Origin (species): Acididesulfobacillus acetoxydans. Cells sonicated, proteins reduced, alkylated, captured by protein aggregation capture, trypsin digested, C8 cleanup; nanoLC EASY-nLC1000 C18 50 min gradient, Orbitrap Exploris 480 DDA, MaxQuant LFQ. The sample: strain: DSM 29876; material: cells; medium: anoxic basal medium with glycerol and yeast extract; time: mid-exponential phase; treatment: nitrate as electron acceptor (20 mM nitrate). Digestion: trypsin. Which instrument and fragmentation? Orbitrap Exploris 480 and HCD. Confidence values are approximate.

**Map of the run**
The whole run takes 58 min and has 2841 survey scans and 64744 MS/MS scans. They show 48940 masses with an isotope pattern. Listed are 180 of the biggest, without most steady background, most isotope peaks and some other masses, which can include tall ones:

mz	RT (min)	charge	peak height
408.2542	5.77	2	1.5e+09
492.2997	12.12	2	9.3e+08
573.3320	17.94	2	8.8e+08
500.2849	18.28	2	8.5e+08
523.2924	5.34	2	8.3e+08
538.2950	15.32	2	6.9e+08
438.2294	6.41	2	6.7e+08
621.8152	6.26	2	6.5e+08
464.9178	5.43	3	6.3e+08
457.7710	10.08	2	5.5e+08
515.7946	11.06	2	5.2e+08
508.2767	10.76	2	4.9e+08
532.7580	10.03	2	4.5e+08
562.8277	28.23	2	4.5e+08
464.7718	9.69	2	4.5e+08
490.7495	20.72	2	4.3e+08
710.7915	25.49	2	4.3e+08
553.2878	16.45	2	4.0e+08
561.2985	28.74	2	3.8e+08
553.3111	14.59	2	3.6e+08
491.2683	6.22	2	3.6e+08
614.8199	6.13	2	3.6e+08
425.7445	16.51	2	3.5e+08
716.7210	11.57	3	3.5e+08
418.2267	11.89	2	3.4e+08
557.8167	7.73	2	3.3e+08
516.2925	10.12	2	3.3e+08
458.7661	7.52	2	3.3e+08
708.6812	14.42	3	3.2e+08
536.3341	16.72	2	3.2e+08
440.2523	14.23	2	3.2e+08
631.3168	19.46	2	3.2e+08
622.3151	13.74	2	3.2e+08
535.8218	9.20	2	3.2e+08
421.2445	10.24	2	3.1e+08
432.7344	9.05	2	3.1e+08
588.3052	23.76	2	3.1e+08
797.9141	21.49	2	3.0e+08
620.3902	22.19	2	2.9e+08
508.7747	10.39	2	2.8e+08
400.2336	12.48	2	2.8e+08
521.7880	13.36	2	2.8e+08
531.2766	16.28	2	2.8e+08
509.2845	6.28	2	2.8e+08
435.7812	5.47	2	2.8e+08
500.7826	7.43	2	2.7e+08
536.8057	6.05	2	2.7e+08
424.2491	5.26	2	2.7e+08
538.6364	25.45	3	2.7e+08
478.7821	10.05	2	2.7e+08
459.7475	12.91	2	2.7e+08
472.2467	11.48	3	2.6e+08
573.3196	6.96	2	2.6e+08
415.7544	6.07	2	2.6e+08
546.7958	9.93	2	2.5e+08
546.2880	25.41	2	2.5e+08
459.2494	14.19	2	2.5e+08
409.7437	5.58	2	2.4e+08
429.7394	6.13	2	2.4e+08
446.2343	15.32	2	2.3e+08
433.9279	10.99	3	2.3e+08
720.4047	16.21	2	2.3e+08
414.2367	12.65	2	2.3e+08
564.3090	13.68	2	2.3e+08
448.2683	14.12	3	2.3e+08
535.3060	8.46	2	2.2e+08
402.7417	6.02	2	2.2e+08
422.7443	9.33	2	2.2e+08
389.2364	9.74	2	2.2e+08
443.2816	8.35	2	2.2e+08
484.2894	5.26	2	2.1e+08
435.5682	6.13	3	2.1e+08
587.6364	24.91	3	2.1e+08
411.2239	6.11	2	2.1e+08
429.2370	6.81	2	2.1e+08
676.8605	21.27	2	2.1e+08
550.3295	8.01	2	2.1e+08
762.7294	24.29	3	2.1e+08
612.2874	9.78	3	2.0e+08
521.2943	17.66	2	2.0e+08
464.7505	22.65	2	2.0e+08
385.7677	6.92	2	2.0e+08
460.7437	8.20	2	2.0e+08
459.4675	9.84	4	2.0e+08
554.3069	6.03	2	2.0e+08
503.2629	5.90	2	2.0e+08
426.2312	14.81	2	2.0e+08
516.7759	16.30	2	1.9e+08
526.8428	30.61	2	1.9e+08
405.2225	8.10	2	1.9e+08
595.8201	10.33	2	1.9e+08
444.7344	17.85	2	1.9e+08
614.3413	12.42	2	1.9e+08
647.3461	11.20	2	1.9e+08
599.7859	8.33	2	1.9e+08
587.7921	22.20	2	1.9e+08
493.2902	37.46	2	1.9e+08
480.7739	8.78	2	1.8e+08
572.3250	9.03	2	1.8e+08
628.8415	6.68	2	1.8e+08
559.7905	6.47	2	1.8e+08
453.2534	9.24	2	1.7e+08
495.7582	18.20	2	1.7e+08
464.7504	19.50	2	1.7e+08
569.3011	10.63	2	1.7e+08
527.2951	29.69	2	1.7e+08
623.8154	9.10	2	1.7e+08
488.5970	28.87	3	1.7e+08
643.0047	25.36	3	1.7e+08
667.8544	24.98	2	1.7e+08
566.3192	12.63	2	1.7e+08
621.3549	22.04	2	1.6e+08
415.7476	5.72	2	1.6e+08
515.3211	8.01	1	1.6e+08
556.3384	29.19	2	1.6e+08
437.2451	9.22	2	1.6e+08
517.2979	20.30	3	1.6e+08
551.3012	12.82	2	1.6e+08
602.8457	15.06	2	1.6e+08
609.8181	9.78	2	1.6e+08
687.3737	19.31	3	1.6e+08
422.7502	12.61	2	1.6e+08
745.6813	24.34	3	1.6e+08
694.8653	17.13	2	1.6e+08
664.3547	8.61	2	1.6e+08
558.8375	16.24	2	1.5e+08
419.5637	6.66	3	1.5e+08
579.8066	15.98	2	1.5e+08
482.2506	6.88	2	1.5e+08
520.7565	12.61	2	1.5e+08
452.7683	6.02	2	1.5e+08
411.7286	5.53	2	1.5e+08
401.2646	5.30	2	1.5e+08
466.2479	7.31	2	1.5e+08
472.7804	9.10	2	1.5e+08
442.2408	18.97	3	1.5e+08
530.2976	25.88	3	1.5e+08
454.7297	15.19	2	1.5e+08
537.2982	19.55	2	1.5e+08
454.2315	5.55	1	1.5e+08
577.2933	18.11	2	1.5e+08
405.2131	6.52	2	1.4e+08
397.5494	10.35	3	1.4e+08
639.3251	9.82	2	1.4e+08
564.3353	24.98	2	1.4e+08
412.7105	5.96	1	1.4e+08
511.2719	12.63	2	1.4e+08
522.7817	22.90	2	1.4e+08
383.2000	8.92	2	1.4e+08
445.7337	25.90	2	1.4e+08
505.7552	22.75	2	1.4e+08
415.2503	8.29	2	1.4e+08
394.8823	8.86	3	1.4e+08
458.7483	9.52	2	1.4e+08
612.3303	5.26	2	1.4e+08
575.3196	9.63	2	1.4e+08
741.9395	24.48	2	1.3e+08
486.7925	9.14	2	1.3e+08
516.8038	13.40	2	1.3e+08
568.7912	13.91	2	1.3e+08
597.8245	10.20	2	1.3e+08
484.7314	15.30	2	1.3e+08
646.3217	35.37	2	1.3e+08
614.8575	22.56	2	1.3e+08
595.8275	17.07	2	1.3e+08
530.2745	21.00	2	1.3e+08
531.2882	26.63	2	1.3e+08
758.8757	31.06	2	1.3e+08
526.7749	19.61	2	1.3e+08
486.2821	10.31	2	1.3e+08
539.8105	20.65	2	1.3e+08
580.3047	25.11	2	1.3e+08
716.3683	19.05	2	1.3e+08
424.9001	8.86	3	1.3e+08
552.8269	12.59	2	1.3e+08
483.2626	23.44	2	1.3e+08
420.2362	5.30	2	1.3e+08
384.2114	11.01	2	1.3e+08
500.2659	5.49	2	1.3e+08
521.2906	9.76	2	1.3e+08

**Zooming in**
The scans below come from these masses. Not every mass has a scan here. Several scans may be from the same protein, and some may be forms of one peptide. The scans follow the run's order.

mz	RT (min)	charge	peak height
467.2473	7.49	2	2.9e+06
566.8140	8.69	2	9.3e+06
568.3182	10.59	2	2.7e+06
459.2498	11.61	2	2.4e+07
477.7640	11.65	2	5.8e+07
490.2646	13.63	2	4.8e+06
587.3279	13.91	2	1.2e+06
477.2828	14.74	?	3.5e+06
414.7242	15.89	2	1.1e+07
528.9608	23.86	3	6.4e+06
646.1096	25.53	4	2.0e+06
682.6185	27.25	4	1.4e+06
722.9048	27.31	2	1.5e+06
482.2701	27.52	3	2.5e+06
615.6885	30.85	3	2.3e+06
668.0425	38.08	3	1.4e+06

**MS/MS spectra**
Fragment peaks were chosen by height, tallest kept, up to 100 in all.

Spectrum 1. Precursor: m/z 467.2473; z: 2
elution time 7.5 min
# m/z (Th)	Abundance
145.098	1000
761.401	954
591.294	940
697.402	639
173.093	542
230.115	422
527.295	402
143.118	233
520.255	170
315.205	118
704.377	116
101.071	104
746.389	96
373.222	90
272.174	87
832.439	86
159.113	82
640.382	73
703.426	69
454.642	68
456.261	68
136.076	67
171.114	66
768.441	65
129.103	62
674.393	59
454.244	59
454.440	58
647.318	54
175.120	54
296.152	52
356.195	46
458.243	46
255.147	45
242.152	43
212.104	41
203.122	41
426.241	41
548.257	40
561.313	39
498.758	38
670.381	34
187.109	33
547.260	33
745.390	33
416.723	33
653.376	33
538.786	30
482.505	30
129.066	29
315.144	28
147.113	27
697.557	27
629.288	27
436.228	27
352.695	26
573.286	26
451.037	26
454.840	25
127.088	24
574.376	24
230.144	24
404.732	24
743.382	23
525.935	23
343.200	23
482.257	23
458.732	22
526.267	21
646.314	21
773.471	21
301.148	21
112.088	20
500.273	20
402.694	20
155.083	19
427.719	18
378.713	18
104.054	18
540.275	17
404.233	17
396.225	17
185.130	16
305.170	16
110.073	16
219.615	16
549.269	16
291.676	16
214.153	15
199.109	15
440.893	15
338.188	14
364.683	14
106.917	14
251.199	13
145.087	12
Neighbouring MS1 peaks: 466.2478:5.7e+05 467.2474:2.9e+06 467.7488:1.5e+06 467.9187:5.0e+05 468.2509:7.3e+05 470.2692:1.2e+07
Top candidate: TAGIAM(ox)TPR
Chance of being right: 99%
Source protein: Conserved protein (DEACI_0590, A0A8S0WLB9)
Assignments: a2 = 145.098, y7 = 761.401, y5 = 591.294, y7-CH4SO = 697.402, b2 = 173.093, b3 = 230.115, y5-CH4SO = 527.295, int. GI-CO = 143.118, y4 = 520.255, a4 = 315.205, y6 = 704.377, int. AG-CO = 101.071, y3 = 373.222, y2 = 272.174, y8 = 832.439, y6-CH4SO = 640.382, y4-CH4SO = 456.261, int. GI = 171.114, y8-CH4SO = 768.441, y1 = 175.120, y5++ = 296.152, y3-NH3 = 356.195, prec-H2O++ = 458.243, y2-NH3 = 255.147, int. AGI = 242.152, b3-H2O = 212.104, y8++ = 416.723, int. AG = 129.066, y6++ = 352.695, y5-H2O = 573.286, b4 = 343.200, prec-NH3++ = 458.732, R-NH3 immonium = 112.088, b2-H2O = 155.083, M immonium = 104.054, b5-H2O = 396.225, int. IA = 185.130, int. TP = 199.109

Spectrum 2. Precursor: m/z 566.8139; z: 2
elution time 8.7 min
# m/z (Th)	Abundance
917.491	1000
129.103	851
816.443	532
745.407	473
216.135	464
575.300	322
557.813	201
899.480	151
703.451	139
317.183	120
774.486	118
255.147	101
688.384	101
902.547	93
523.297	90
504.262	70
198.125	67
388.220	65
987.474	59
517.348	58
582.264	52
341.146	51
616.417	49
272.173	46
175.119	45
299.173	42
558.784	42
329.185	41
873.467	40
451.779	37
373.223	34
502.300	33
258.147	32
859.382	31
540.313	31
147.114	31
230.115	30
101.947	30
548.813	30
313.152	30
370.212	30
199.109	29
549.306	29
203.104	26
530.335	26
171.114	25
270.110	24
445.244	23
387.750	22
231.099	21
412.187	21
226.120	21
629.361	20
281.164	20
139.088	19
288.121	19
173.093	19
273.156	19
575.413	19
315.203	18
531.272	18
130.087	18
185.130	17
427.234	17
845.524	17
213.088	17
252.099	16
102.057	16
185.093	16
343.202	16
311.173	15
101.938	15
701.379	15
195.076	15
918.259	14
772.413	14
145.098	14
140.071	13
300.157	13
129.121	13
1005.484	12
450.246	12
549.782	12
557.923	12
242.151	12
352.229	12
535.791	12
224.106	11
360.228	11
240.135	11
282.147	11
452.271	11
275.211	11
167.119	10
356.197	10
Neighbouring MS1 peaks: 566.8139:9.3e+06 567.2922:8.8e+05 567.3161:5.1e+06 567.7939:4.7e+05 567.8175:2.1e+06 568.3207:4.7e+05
Relative to scan 1, this peptide measures about 199.13 Da heavier. Shared peaks include scan 1's y1, y2 and y3.
Top candidate: SKTAGIAMTPR
Chance of being right: 99%
Source protein: Conserved protein (DEACI_0590, A0A8S0WLB9)
Assignments: y9 = 917.491, y8 = 816.443, y7 = 745.407, b2 = 216.135, y5 = 575.300, prec-H2O++ = 557.813, y9-H2O = 899.480, b3 = 317.183, y2-NH3 = 255.147, y6 = 688.384, y10++ = 523.297, y4 = 504.262, b2-H2O = 198.125, b4 = 388.220, y2 = 272.173, y1 = 175.119, b3-H2O = 299.173, y3 = 373.223, b6-H2O = 540.313, int. TAG = 230.115, b4-H2O = 370.212, b2-NH3 = 199.109, int. GI = 171.114, b5 = 445.244, b7 = 629.361, int. TA = 173.093, int. IA = 185.130, b5-H2O = 427.234, int. TAGI = 343.202, int. TA-CO = 145.098, b3-NH3 = 300.157, y9-H2O++ = 450.246, int. AGI = 242.151, a4 = 360.228, y3-NH3 = 356.197
Looks chimeric with: ETGAASVTLKR [z=2] - b2 = 231.099, b3 = 288.121, y4 = 517.348, y5 = 616.417, y6 = 703.451, y7 = 774.486, y8 = 845.524, y9 = 902.547

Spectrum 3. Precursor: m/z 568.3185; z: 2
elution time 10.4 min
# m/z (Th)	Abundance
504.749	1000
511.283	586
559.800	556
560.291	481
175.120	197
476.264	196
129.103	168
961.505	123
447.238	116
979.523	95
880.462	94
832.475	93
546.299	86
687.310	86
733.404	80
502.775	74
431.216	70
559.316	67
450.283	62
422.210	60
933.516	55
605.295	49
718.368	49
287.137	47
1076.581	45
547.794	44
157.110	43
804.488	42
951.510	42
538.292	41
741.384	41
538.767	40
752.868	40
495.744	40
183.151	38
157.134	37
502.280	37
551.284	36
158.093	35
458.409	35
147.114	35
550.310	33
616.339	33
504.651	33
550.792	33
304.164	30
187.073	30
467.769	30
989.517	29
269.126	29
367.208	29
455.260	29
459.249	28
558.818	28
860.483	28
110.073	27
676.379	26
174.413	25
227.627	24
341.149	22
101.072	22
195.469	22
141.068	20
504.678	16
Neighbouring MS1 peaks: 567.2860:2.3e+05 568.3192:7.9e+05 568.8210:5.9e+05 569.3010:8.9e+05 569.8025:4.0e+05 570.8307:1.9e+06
Top candidate: RVTYGVGVER
Chance of being right: 99%
Source protein: Large ribosomal subunit protein bL19 (rplS, A0A8S0W4Z3)
Assignments: prec-NH3++ = 559.800, b5-NH3 = 560.291, y1 = 175.120, b9 = 961.505, y9 = 979.523, y8 = 880.462, b8 = 832.475, b7 = 733.404, y5 = 559.316, a9 = 933.516, y2-NH3 = 287.137, y1-H2O = 157.110, b4-H2O = 502.280, y1-NH3 = 158.093, y6 = 616.339, y2 = 304.164, b7++ = 367.208, b6 = 676.379

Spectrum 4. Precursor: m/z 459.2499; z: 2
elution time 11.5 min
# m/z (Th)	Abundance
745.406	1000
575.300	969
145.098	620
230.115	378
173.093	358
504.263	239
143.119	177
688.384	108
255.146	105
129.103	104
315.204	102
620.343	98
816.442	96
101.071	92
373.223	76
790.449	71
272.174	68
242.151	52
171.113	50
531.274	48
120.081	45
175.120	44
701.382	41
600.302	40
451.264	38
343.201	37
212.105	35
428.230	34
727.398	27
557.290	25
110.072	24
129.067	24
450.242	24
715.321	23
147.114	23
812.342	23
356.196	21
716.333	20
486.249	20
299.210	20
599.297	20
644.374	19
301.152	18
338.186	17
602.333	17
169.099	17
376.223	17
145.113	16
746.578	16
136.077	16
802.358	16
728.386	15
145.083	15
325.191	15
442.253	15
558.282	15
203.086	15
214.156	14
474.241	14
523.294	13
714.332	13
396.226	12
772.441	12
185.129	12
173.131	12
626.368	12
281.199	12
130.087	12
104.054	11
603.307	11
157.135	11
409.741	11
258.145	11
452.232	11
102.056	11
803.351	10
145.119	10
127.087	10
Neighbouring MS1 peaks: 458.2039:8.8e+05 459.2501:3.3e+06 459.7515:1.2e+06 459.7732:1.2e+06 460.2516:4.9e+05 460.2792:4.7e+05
Against scan 1, this peptide measures about 15.99 Da lighter. Recurring here: scan 1's b2, b3, b4, y1, y2 and y3. Moved by the same mass: that scan's y4 to 504.263, y5 to 575.300, y6 to 688.384, y7 to 745.406, y8 to 816.442.
Top candidate: TAGIAMTPR
Chance of being right: 99%
Source protein: Conserved protein (DEACI_0590, A0A8S0WLB9)
Assignments: y7 = 745.406, y5 = 575.300, a2 = 145.098, b3 = 230.115, b2 = 173.093, y4 = 504.263, int. GI-CO = 143.119, y6 = 688.384, y2-NH3 = 255.146, a4 = 315.204, y8 = 816.442, int. AG-CO = 101.071, y3 = 373.223, y2 = 272.174, int. AGI = 242.151, int. GI = 171.113, y1 = 175.120, b4 = 343.201, b3-H2O = 212.105, y7-H2O = 727.398, y5-H2O = 557.290, int. AG = 129.067, prec-H2O++ = 450.242, y3-NH3 = 356.196, y4-H2O = 486.249, y7-NH3 = 728.386, b4-H2O = 325.191, int. AM = 203.086, b5-H2O = 396.226, int. IA = 185.129, M immonium = 104.054, int. IA-CO = 157.135
Looks chimeric with: KGLPFTQK [z=2] - y1 = 147.114, b3 = 299.210, y3 = 376.223, y4 = 523.294, y5 = 620.343, b7 = 772.441, y7 = 790.449

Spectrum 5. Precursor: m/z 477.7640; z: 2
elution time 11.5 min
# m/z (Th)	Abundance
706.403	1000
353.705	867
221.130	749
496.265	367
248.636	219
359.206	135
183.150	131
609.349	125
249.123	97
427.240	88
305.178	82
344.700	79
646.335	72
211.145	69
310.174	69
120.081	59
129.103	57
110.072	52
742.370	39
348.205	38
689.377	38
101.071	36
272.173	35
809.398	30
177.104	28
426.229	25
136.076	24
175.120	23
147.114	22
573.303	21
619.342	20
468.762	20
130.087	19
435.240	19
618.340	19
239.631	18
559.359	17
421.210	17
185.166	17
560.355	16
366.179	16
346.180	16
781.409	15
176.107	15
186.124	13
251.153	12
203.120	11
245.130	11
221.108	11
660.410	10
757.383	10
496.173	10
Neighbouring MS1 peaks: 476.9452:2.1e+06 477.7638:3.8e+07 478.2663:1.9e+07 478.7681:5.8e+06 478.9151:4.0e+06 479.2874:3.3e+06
Top candidate: TFPLHSPR
Chance of being right: 99%
Source protein: Large ribosomal subunit protein bL19 (rplS, A0A8S0W4Z3)
Assignments: y6 = 706.403, y6++ = 353.705, a2 = 221.130, y4 = 496.265, y4++ = 248.636, y3 = 359.206, int. PL-CO = 183.150, y5 = 609.349, b2 = 249.123, y7++ = 427.240, y5++ = 305.178, y6-H2O++ = 344.700, int. PL = 211.145, F immonium = 120.081, H immonium = 110.072, int. PLH = 348.205, y6-NH3 = 689.377, y2 = 272.173, y1 = 175.120, prec-H2O++ = 468.762, int. PLHS = 435.240, y4-H2O++ = 239.631, b3 = 346.180, int. LH = 251.153, int. FP = 245.130

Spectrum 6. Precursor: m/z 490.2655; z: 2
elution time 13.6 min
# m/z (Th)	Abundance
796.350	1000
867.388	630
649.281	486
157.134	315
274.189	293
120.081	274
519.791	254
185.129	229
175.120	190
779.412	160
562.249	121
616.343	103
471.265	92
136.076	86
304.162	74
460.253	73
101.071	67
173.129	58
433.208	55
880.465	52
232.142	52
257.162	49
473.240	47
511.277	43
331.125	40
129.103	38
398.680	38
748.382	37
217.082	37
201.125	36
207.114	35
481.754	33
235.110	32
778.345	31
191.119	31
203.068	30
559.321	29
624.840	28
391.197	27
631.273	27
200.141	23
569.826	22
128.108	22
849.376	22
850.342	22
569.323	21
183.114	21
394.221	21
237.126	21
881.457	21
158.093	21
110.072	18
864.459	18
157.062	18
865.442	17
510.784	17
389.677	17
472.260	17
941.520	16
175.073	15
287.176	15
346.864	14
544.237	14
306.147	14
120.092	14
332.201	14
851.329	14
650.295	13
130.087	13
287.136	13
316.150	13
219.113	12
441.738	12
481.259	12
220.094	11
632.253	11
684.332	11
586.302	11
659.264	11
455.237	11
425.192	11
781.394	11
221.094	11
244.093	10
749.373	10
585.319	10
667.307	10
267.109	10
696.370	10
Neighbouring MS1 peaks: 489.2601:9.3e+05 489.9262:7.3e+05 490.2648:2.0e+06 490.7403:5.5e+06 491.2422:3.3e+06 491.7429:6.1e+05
Relative to scan 3, this peptide measures about 156.11 Da lighter. Recurring here: scan 3's y1, y2, y5, y6 and y8.
Top candidate: VTYGVGVER
Chance of being right: 99%
Source protein: Large ribosomal subunit protein bL19 (rplS, A0A8S0W4Z3)
Assignments: y1 = 175.120, y7 = 779.412, y6 = 616.343, Y immonium = 136.076, y2 = 304.162, y4 = 460.253, a2 = 173.129, y8 = 880.465, b2 = 201.125, prec-NH3++ = 481.754, y5 = 559.321, b2-H2O = 183.114, y1-NH3 = 158.093, y2-NH3 = 287.136, prec-H2O++ = 481.259
Looks chimeric with: IAFSEEER [z=2] - b2 = 185.129, y3 = 433.208, y4 = 562.249, y5 = 649.281, y6 = 796.350, y7 = 867.388

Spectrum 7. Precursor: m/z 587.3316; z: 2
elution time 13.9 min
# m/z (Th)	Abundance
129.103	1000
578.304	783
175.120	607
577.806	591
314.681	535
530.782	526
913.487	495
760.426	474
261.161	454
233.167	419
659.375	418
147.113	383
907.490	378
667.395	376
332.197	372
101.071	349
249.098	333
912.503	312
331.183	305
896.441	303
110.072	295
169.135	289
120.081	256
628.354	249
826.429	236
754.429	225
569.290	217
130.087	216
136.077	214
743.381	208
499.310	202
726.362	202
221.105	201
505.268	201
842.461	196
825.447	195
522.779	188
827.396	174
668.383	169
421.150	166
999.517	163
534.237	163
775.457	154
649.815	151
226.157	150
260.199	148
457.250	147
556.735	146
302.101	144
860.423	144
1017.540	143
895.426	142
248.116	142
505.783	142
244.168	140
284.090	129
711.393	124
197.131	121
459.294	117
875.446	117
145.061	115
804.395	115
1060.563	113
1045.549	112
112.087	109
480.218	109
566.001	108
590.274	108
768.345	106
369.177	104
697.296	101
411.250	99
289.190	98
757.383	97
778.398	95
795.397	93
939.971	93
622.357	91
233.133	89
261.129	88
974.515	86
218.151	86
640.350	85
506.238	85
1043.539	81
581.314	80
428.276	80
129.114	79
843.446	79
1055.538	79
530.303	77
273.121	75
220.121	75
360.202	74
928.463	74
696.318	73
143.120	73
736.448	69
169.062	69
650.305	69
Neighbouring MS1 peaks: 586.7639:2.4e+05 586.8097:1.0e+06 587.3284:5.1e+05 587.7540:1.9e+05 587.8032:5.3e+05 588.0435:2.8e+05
Top candidate: IFAVDEAPRR
Chance of being right: 90%
Source protein: Acetyl-CoA acetyltransferase (DEACI_1115, A0A8S0WEZ2)
Assignments: y1 = 175.120, y5++ = 314.681, y9++ = 530.782, y8 = 913.487, b2 = 261.161, a2 = 233.167, b3 = 332.197, F immonium = 120.081, y5 = 628.354, y6 = 743.381, y4 = 499.310, y6-NH3 = 726.362, y7 = 842.461, b9 = 999.517, y8++ = 457.250, y9 = 1060.563, R-NH3 immonium = 112.087, y3-NH3 = 411.250, y9-NH3 = 1043.539, y3 = 428.276, R immonium = 129.114
Looks chimeric with: EGDLTAGEIAAK [z=2] - y1 = 147.113, y2 = 218.151, y3 = 289.190, b3 = 302.101, y7 = 659.375, y8 = 760.426, y11 = 1045.549

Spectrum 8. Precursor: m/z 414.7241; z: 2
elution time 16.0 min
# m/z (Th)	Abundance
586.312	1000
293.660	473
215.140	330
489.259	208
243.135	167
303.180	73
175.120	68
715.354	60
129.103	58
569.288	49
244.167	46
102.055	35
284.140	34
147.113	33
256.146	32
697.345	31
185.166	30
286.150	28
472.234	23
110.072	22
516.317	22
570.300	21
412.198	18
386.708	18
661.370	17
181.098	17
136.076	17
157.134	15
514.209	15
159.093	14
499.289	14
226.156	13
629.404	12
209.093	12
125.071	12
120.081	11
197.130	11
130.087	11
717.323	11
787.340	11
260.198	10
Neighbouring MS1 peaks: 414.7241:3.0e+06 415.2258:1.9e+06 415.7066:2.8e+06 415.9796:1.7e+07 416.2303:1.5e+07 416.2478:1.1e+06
Top candidate: none found

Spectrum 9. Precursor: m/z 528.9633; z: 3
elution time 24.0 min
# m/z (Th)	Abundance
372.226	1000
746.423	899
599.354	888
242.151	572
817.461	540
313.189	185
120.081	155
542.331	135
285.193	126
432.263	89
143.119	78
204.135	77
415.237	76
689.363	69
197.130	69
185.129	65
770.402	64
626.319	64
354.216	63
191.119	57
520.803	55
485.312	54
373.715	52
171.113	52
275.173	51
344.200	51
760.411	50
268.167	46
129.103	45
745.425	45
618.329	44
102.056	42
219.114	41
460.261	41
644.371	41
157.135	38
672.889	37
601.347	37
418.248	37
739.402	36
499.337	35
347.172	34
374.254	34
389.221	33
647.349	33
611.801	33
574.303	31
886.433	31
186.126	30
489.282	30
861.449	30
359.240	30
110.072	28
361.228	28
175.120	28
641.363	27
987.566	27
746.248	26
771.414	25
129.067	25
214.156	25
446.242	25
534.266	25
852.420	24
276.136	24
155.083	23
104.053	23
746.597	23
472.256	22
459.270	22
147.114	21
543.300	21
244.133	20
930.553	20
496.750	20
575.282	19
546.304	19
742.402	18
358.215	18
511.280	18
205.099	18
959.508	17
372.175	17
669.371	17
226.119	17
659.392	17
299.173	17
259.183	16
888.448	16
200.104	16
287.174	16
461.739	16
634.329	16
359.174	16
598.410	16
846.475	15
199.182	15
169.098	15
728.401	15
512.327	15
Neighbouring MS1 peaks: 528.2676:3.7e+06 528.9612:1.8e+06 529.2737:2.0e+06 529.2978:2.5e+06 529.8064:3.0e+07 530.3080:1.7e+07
Top candidate: KGEPVDITTDGLLAR
Chance of being right: 90%
Source protein: Peptide deformylase (def, A0A8S0WHK3)
Assignments: b6 = 626.319, y7 = 745.425, E immonium = 102.056, y6 = 644.371, b7 = 739.402, b2 = 186.126, y3 = 359.240, y1 = 175.120, a3 = 287.174, y8 = 846.475, b2-NH3 = 169.098, y7-NH3 = 728.401, y5-NH3 = 512.327
Looks chimeric with: AGLAFGGIPAGK [z=2] - b2 = 129.067, y1 = 147.114, y2 = 204.135, b3 = 242.151, y3 = 275.173, b4 = 313.189, y4 = 372.226, b5 = 460.261, y5 = 485.312, y6 = 542.331, b7 = 574.303, y7 = 599.354, y8 = 746.423, y9 = 817.461, y11 = 987.566

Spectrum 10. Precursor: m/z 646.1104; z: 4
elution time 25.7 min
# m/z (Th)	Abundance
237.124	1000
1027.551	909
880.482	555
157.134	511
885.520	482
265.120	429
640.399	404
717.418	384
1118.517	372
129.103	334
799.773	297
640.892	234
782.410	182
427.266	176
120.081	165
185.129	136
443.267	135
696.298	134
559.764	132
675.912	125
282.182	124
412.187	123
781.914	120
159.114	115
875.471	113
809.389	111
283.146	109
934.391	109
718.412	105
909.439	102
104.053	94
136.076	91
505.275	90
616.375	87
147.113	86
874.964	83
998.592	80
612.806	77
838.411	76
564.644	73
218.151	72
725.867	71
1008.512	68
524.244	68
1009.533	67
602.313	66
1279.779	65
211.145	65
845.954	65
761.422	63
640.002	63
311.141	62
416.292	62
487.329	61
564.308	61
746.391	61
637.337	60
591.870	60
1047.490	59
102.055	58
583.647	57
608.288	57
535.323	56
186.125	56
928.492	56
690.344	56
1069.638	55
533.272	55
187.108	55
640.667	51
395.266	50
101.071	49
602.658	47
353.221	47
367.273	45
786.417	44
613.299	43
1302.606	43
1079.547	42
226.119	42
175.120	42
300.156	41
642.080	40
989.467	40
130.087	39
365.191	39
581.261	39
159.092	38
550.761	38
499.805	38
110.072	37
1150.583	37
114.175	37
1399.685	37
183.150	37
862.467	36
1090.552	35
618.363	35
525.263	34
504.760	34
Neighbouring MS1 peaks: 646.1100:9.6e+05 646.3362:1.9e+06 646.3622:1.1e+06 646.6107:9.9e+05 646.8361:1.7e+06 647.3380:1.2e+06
Top candidate: AIDEGRFAEEIAPLAIPQKKGEAK
Chance of being right: 99%
Source protein: Acetyl-CoA acetyltransferase (DEACI_1115, A0A8S0WEZ2)
Assignments: a2 = 157.134, y8 = 885.520, y12++ = 640.399, b10 = 1118.517, y1-H2O = 129.103, y22+++ = 799.773, y12+++ = 427.266, F immonium = 120.081, b2 = 185.129, y8++ = 443.267, b10++ = 559.764, y13++ = 675.912, int. IAP = 282.182, y20+++ = 718.412, y1 = 147.113, y9 = 998.592, y2 = 218.151, y12 = 1279.779, y21+++ = 761.422, y11++ = 591.870, E immonium = 102.055, y10++ = 535.323, y10 = 1069.638, int. IAPL = 395.266, Q immonium = 101.071, int. APLA = 353.221, b3 = 300.156, b9 = 989.467, y1-NH3 = 130.087, b10-H2O++ = 550.761, y9++ = 499.805, b13 = 1399.685
Looks chimeric with: MNKAELVAAVAEKTDMSK [z=3] - y5 = 581.261, b7 = 786.417, y8 = 909.439, b9 = 928.492, y9 = 1008.512, y10 = 1079.547, y11 = 1150.583

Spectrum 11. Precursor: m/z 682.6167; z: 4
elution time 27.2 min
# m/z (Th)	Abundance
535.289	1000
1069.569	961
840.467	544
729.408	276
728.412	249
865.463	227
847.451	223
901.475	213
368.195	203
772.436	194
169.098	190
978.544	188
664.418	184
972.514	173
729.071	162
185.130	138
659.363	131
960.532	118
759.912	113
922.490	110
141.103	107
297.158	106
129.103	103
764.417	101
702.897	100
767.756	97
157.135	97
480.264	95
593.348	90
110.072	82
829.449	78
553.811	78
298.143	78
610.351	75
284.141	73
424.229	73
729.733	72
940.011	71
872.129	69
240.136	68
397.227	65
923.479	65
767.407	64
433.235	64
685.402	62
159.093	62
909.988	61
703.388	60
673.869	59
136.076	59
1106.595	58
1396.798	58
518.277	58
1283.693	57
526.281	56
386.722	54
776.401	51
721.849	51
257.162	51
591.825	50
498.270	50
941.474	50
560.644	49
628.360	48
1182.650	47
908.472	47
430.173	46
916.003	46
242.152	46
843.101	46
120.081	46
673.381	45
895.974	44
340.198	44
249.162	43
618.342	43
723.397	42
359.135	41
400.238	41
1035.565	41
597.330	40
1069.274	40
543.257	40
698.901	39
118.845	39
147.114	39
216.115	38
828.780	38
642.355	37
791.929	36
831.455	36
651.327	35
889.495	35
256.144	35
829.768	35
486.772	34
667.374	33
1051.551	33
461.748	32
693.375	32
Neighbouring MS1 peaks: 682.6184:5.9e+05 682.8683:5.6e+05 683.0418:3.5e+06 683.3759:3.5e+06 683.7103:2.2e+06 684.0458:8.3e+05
Top candidate: IAGWDPEKVNVNGGAIALGHPIGASGAR
Chance of being right: 99%
Source protein: Acetyl-CoA acetyltransferase (DEACI_1115, A0A8S0WEZ2)
Assignments: y23+++ isotope = 729.408, y8 = 728.412, y9 = 865.463, y9-H2O = 847.451, y23+++ = 729.071, b2 = 185.130, y17++ = 759.912, y10 = 922.490, y16++ = 702.897, a2 = 157.135, H immonium = 110.072, y25+++ = 829.449, y12++ = 553.811, y13++ = 610.351, y9-H2O++ = 424.229, y27+++ = 872.129, b19-NH3++ = 923.479, y24+++ = 767.407, y9++ = 433.235, W immonium = 159.093, y12 = 1106.595, y6 = 518.277, int. AGWD = 430.173, y20++ = 916.003, b3 = 242.152, int. GWD = 359.135, y11 = 1035.565, b5 = 543.257, y10++ = 461.748
Looks chimeric with: APAQPWLTIPAESGVRPEK [z=3] - y1 = 147.114, b2 = 169.098, b3 = 240.136, b4 = 368.195, b6 = 651.327, y6 = 685.402, b7 = 764.417, y7 = 772.436, y8 = 901.475, y9 = 972.514, b9 = 978.544, y10 = 1069.569, y11 = 1182.650, y12 = 1283.693

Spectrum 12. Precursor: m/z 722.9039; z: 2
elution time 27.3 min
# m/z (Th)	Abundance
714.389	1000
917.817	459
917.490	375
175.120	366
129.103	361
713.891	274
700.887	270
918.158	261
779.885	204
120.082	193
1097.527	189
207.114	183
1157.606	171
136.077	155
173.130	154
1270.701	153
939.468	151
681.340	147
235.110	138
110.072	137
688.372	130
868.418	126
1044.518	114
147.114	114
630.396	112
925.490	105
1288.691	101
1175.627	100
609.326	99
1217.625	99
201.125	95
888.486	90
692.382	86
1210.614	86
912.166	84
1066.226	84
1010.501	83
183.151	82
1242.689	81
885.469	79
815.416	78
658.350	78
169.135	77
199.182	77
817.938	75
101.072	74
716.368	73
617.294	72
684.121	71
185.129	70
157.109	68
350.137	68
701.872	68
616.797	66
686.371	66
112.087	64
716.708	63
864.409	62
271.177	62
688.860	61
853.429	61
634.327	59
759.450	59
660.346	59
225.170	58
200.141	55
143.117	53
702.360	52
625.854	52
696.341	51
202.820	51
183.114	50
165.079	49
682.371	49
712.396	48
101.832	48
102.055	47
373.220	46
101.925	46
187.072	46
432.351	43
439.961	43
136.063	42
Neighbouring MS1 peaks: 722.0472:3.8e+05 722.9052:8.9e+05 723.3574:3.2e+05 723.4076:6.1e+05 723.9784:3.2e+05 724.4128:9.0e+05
Top candidate: RLTWEEGTALLR
Chance of being right: 99%
Source protein: Cyclic dehypoxanthine futalosine synthase (mqnC, A0A8S0VXA0)
Assignments: prec-NH3++ = 714.389, y1 = 175.120, prec-H2O++ = 713.891, b10 = 1157.606, b11 = 1270.701, b9 = 1044.518, y6 = 630.396, y11 = 1288.691, y10 = 1175.627, y8 = 888.486, a11 = 1242.689, b6 = 815.416, y1-H2O = 157.109, b5 = 686.371, R-NH3 immonium = 112.087, y2-NH3 = 271.177, y7 = 759.450, E immonium = 102.055

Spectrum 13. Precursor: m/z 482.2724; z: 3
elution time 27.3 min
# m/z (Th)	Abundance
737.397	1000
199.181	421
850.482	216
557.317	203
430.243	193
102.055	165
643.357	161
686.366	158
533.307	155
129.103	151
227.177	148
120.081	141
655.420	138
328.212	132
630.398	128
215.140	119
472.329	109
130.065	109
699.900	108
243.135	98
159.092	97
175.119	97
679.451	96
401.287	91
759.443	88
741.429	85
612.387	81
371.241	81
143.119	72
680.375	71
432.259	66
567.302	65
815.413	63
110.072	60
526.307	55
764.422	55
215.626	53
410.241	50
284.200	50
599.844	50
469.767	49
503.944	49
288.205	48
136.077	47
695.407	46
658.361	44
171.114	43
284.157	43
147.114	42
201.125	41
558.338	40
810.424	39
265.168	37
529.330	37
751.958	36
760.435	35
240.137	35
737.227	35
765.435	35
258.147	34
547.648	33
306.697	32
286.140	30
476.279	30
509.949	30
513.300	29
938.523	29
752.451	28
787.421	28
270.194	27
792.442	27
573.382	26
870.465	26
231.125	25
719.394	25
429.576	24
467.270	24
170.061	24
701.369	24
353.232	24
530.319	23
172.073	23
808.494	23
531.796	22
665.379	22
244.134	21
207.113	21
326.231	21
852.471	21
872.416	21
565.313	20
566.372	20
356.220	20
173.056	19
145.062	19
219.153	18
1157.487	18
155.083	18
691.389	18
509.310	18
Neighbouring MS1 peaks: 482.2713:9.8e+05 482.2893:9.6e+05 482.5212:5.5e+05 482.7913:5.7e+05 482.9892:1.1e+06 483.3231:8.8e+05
The same neutral mass as scan 12, in a different charge state and at about the same time. The peaks in common include scan 12's b5, b6, y1, y6 and y7.
Top candidate: RLTWEEGTALLR
Chance of being right: 99%
Source protein: Cyclic dehypoxanthine futalosine synthase (mqnC, A0A8S0VXA0)
Assignments: b4 = 557.317, E immonium = 102.055, b5 = 686.366, y6 = 630.398, y4 = 472.329, W immonium = 159.092, y1 = 175.119, y3 = 401.287, y7 = 759.443, y7-H2O = 741.429, y6-H2O = 612.387, b3 = 371.241, b6 = 815.413, y2 = 288.205, a4 = 529.330, y6-H2O++ = 306.697, b2 = 270.194, y5 = 573.382, y8-H2O = 870.465, b3-H2O = 353.232, b7 = 872.416
Looks chimeric with: ILGFTGSLR [z=2] - b2 = 227.177, b3 = 284.200, y4 = 432.259, y5 = 533.307, y6 = 680.375, y7 = 737.397, y8 = 850.482

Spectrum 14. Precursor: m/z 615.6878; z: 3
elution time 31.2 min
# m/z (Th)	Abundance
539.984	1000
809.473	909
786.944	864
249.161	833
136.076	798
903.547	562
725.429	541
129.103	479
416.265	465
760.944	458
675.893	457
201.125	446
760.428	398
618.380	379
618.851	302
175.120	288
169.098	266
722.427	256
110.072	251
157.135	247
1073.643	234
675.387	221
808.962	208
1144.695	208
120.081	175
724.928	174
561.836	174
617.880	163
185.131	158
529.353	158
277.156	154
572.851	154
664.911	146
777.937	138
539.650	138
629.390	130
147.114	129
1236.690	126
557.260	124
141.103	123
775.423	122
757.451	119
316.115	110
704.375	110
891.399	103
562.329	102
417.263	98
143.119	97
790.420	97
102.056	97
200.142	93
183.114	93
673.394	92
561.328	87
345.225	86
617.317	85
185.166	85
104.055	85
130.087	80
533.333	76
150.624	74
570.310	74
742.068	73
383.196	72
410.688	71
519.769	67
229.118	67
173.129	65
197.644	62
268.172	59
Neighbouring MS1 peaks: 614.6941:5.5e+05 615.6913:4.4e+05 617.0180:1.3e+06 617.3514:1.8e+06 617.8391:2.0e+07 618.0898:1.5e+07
Top candidate: EVPAVDLGAHVIREAIR
Chance of being right: 90%
Source protein: Acetyl-CoA acetyltransferase (DEACI_1115, A0A8S0WEZ2)
Assignments: a2 = 201.125, y14++ = 760.428, y1 = 175.120, H immonium = 110.072, y12++ = 675.387, y15++ = 808.962, y13++ = 724.928, y11++ = 617.880, a1 = 102.056, y10++ = 561.328, b2 = 229.118

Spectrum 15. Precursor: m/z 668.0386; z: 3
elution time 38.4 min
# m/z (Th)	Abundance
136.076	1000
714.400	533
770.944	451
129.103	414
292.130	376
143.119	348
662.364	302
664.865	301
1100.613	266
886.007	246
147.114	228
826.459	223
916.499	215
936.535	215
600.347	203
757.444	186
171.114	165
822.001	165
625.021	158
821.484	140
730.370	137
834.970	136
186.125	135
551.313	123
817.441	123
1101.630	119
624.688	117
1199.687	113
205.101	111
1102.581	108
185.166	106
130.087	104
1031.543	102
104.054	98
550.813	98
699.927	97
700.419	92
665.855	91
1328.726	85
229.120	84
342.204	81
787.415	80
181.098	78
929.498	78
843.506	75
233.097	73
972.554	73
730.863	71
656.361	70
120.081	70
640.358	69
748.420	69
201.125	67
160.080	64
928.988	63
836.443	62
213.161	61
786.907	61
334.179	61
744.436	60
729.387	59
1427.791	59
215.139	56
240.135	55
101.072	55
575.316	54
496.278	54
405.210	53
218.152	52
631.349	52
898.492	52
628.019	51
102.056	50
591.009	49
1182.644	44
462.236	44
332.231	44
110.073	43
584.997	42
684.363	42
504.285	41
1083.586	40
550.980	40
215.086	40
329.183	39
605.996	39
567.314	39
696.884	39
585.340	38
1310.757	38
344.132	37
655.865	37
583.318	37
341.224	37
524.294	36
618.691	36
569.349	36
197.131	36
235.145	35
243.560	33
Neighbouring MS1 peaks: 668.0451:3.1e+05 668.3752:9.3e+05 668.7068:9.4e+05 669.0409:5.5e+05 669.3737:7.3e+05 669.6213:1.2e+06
Top candidate: AVYQIVEVGAEVLREQAK
Chance of being right: 99%
Source protein: Peptide deformylase (def, A0A8S0WHK3)
Assignments: Y immonium = 136.076, y13++ = 714.400, y14++ = 770.944, y1-H2O = 129.103, int. YQ = 292.130, a2 = 143.119, prec-NH3+++ = 662.364, y12++ = 664.865, y10 = 1100.613, y1 = 147.114, y15-NH3++ = 826.459, y16++ = 916.499, y11++ = 600.347, b2 = 171.114, y15++ = 834.970, y10++ isotope = 551.313, y11 = 1199.687, int. IV-CO = 185.166, y1-NH3 = 130.087, y10++ = 550.813, y12 = 1328.726, y4-H2O++ = 229.120, int. IVE = 342.204, y7 = 843.506, y8 = 972.554, y12-NH3++ = 656.361, y2-NH3 = 201.125, int. IV = 213.161, b3 = 334.179, y6 = 744.436, y13 = 1427.791, Q immonium = 101.072, b5 = 575.316, y2 = 218.152, y5 = 631.349, E immonium = 102.056, y11-NH3 = 1182.644, b4 = 462.236, int. VYQI = 504.285, y10-NH3 = 1083.586, y3-NH3 = 329.183, y12-H2O++ = 655.865

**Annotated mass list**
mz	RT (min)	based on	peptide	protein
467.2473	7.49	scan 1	TAGIAM(ox)TPR	Conserved protein (A0A8S0WLB9)
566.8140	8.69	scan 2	SKTAGIAMTPR	Conserved protein (A0A8S0WLB9)
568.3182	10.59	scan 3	RVTYGVGVER	rplS
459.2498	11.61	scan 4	TAGIAMTPR	Conserved protein (A0A8S0WLB9)
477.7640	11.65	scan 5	TFPLHSPR	rplS
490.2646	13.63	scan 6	VTYGVGVER	rplS
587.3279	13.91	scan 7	IFAVDEAPRR	Acetyl-CoA acetyltransferase (A0A8S0WEZ2)
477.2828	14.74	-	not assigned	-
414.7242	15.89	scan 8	not assigned	-
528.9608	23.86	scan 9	KGEPVDITTDGLLAR	def
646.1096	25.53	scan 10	AIDEGRFAEEIAPLAIPQKKGEAK	Acetyl-CoA acetyltransferase (A0A8S0WEZ2)
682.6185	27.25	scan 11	IAGWDPEKVNVNGGAIALGHPIGASGAR	Acetyl-CoA acetyltransferase (A0A8S0WEZ2)
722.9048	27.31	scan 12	RLTWEEGTALLR	mqnC
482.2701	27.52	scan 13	RLTWEEGTALLR	mqnC
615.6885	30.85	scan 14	EVPAVDLGAHVIREAIR	Acetyl-CoA acetyltransferase (A0A8S0WEZ2)
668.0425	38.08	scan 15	AVYQIVEVGAEVLREQAK	def

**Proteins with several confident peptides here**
- Scans 1, 2 and 4: 2 peptides of Conserved protein (DEACI_0590, A0A8S0WLB9). These scans cover residues 34-44 of its 253 residues.
- Scans 3, 5 and 6: 3 peptides of Large ribosomal subunit protein bL19 (rplS, A0A8S0W4Z3). These scans cover residues 62-79 of its 113 residues.
- Scans 7, 10, 11 and 14: 4 peptides of Acetyl-CoA acetyltransferase (DEACI_1115, A0A8S0WEZ2). These scans cover residues 23-39, 189-222 and 330-357 of its 395 residues.
- Scans 9 and 15: 2 peptides of Peptide deformylase (def, A0A8S0WHK3). These scans cover residues 2-19 and 113-127 of its 152 residues.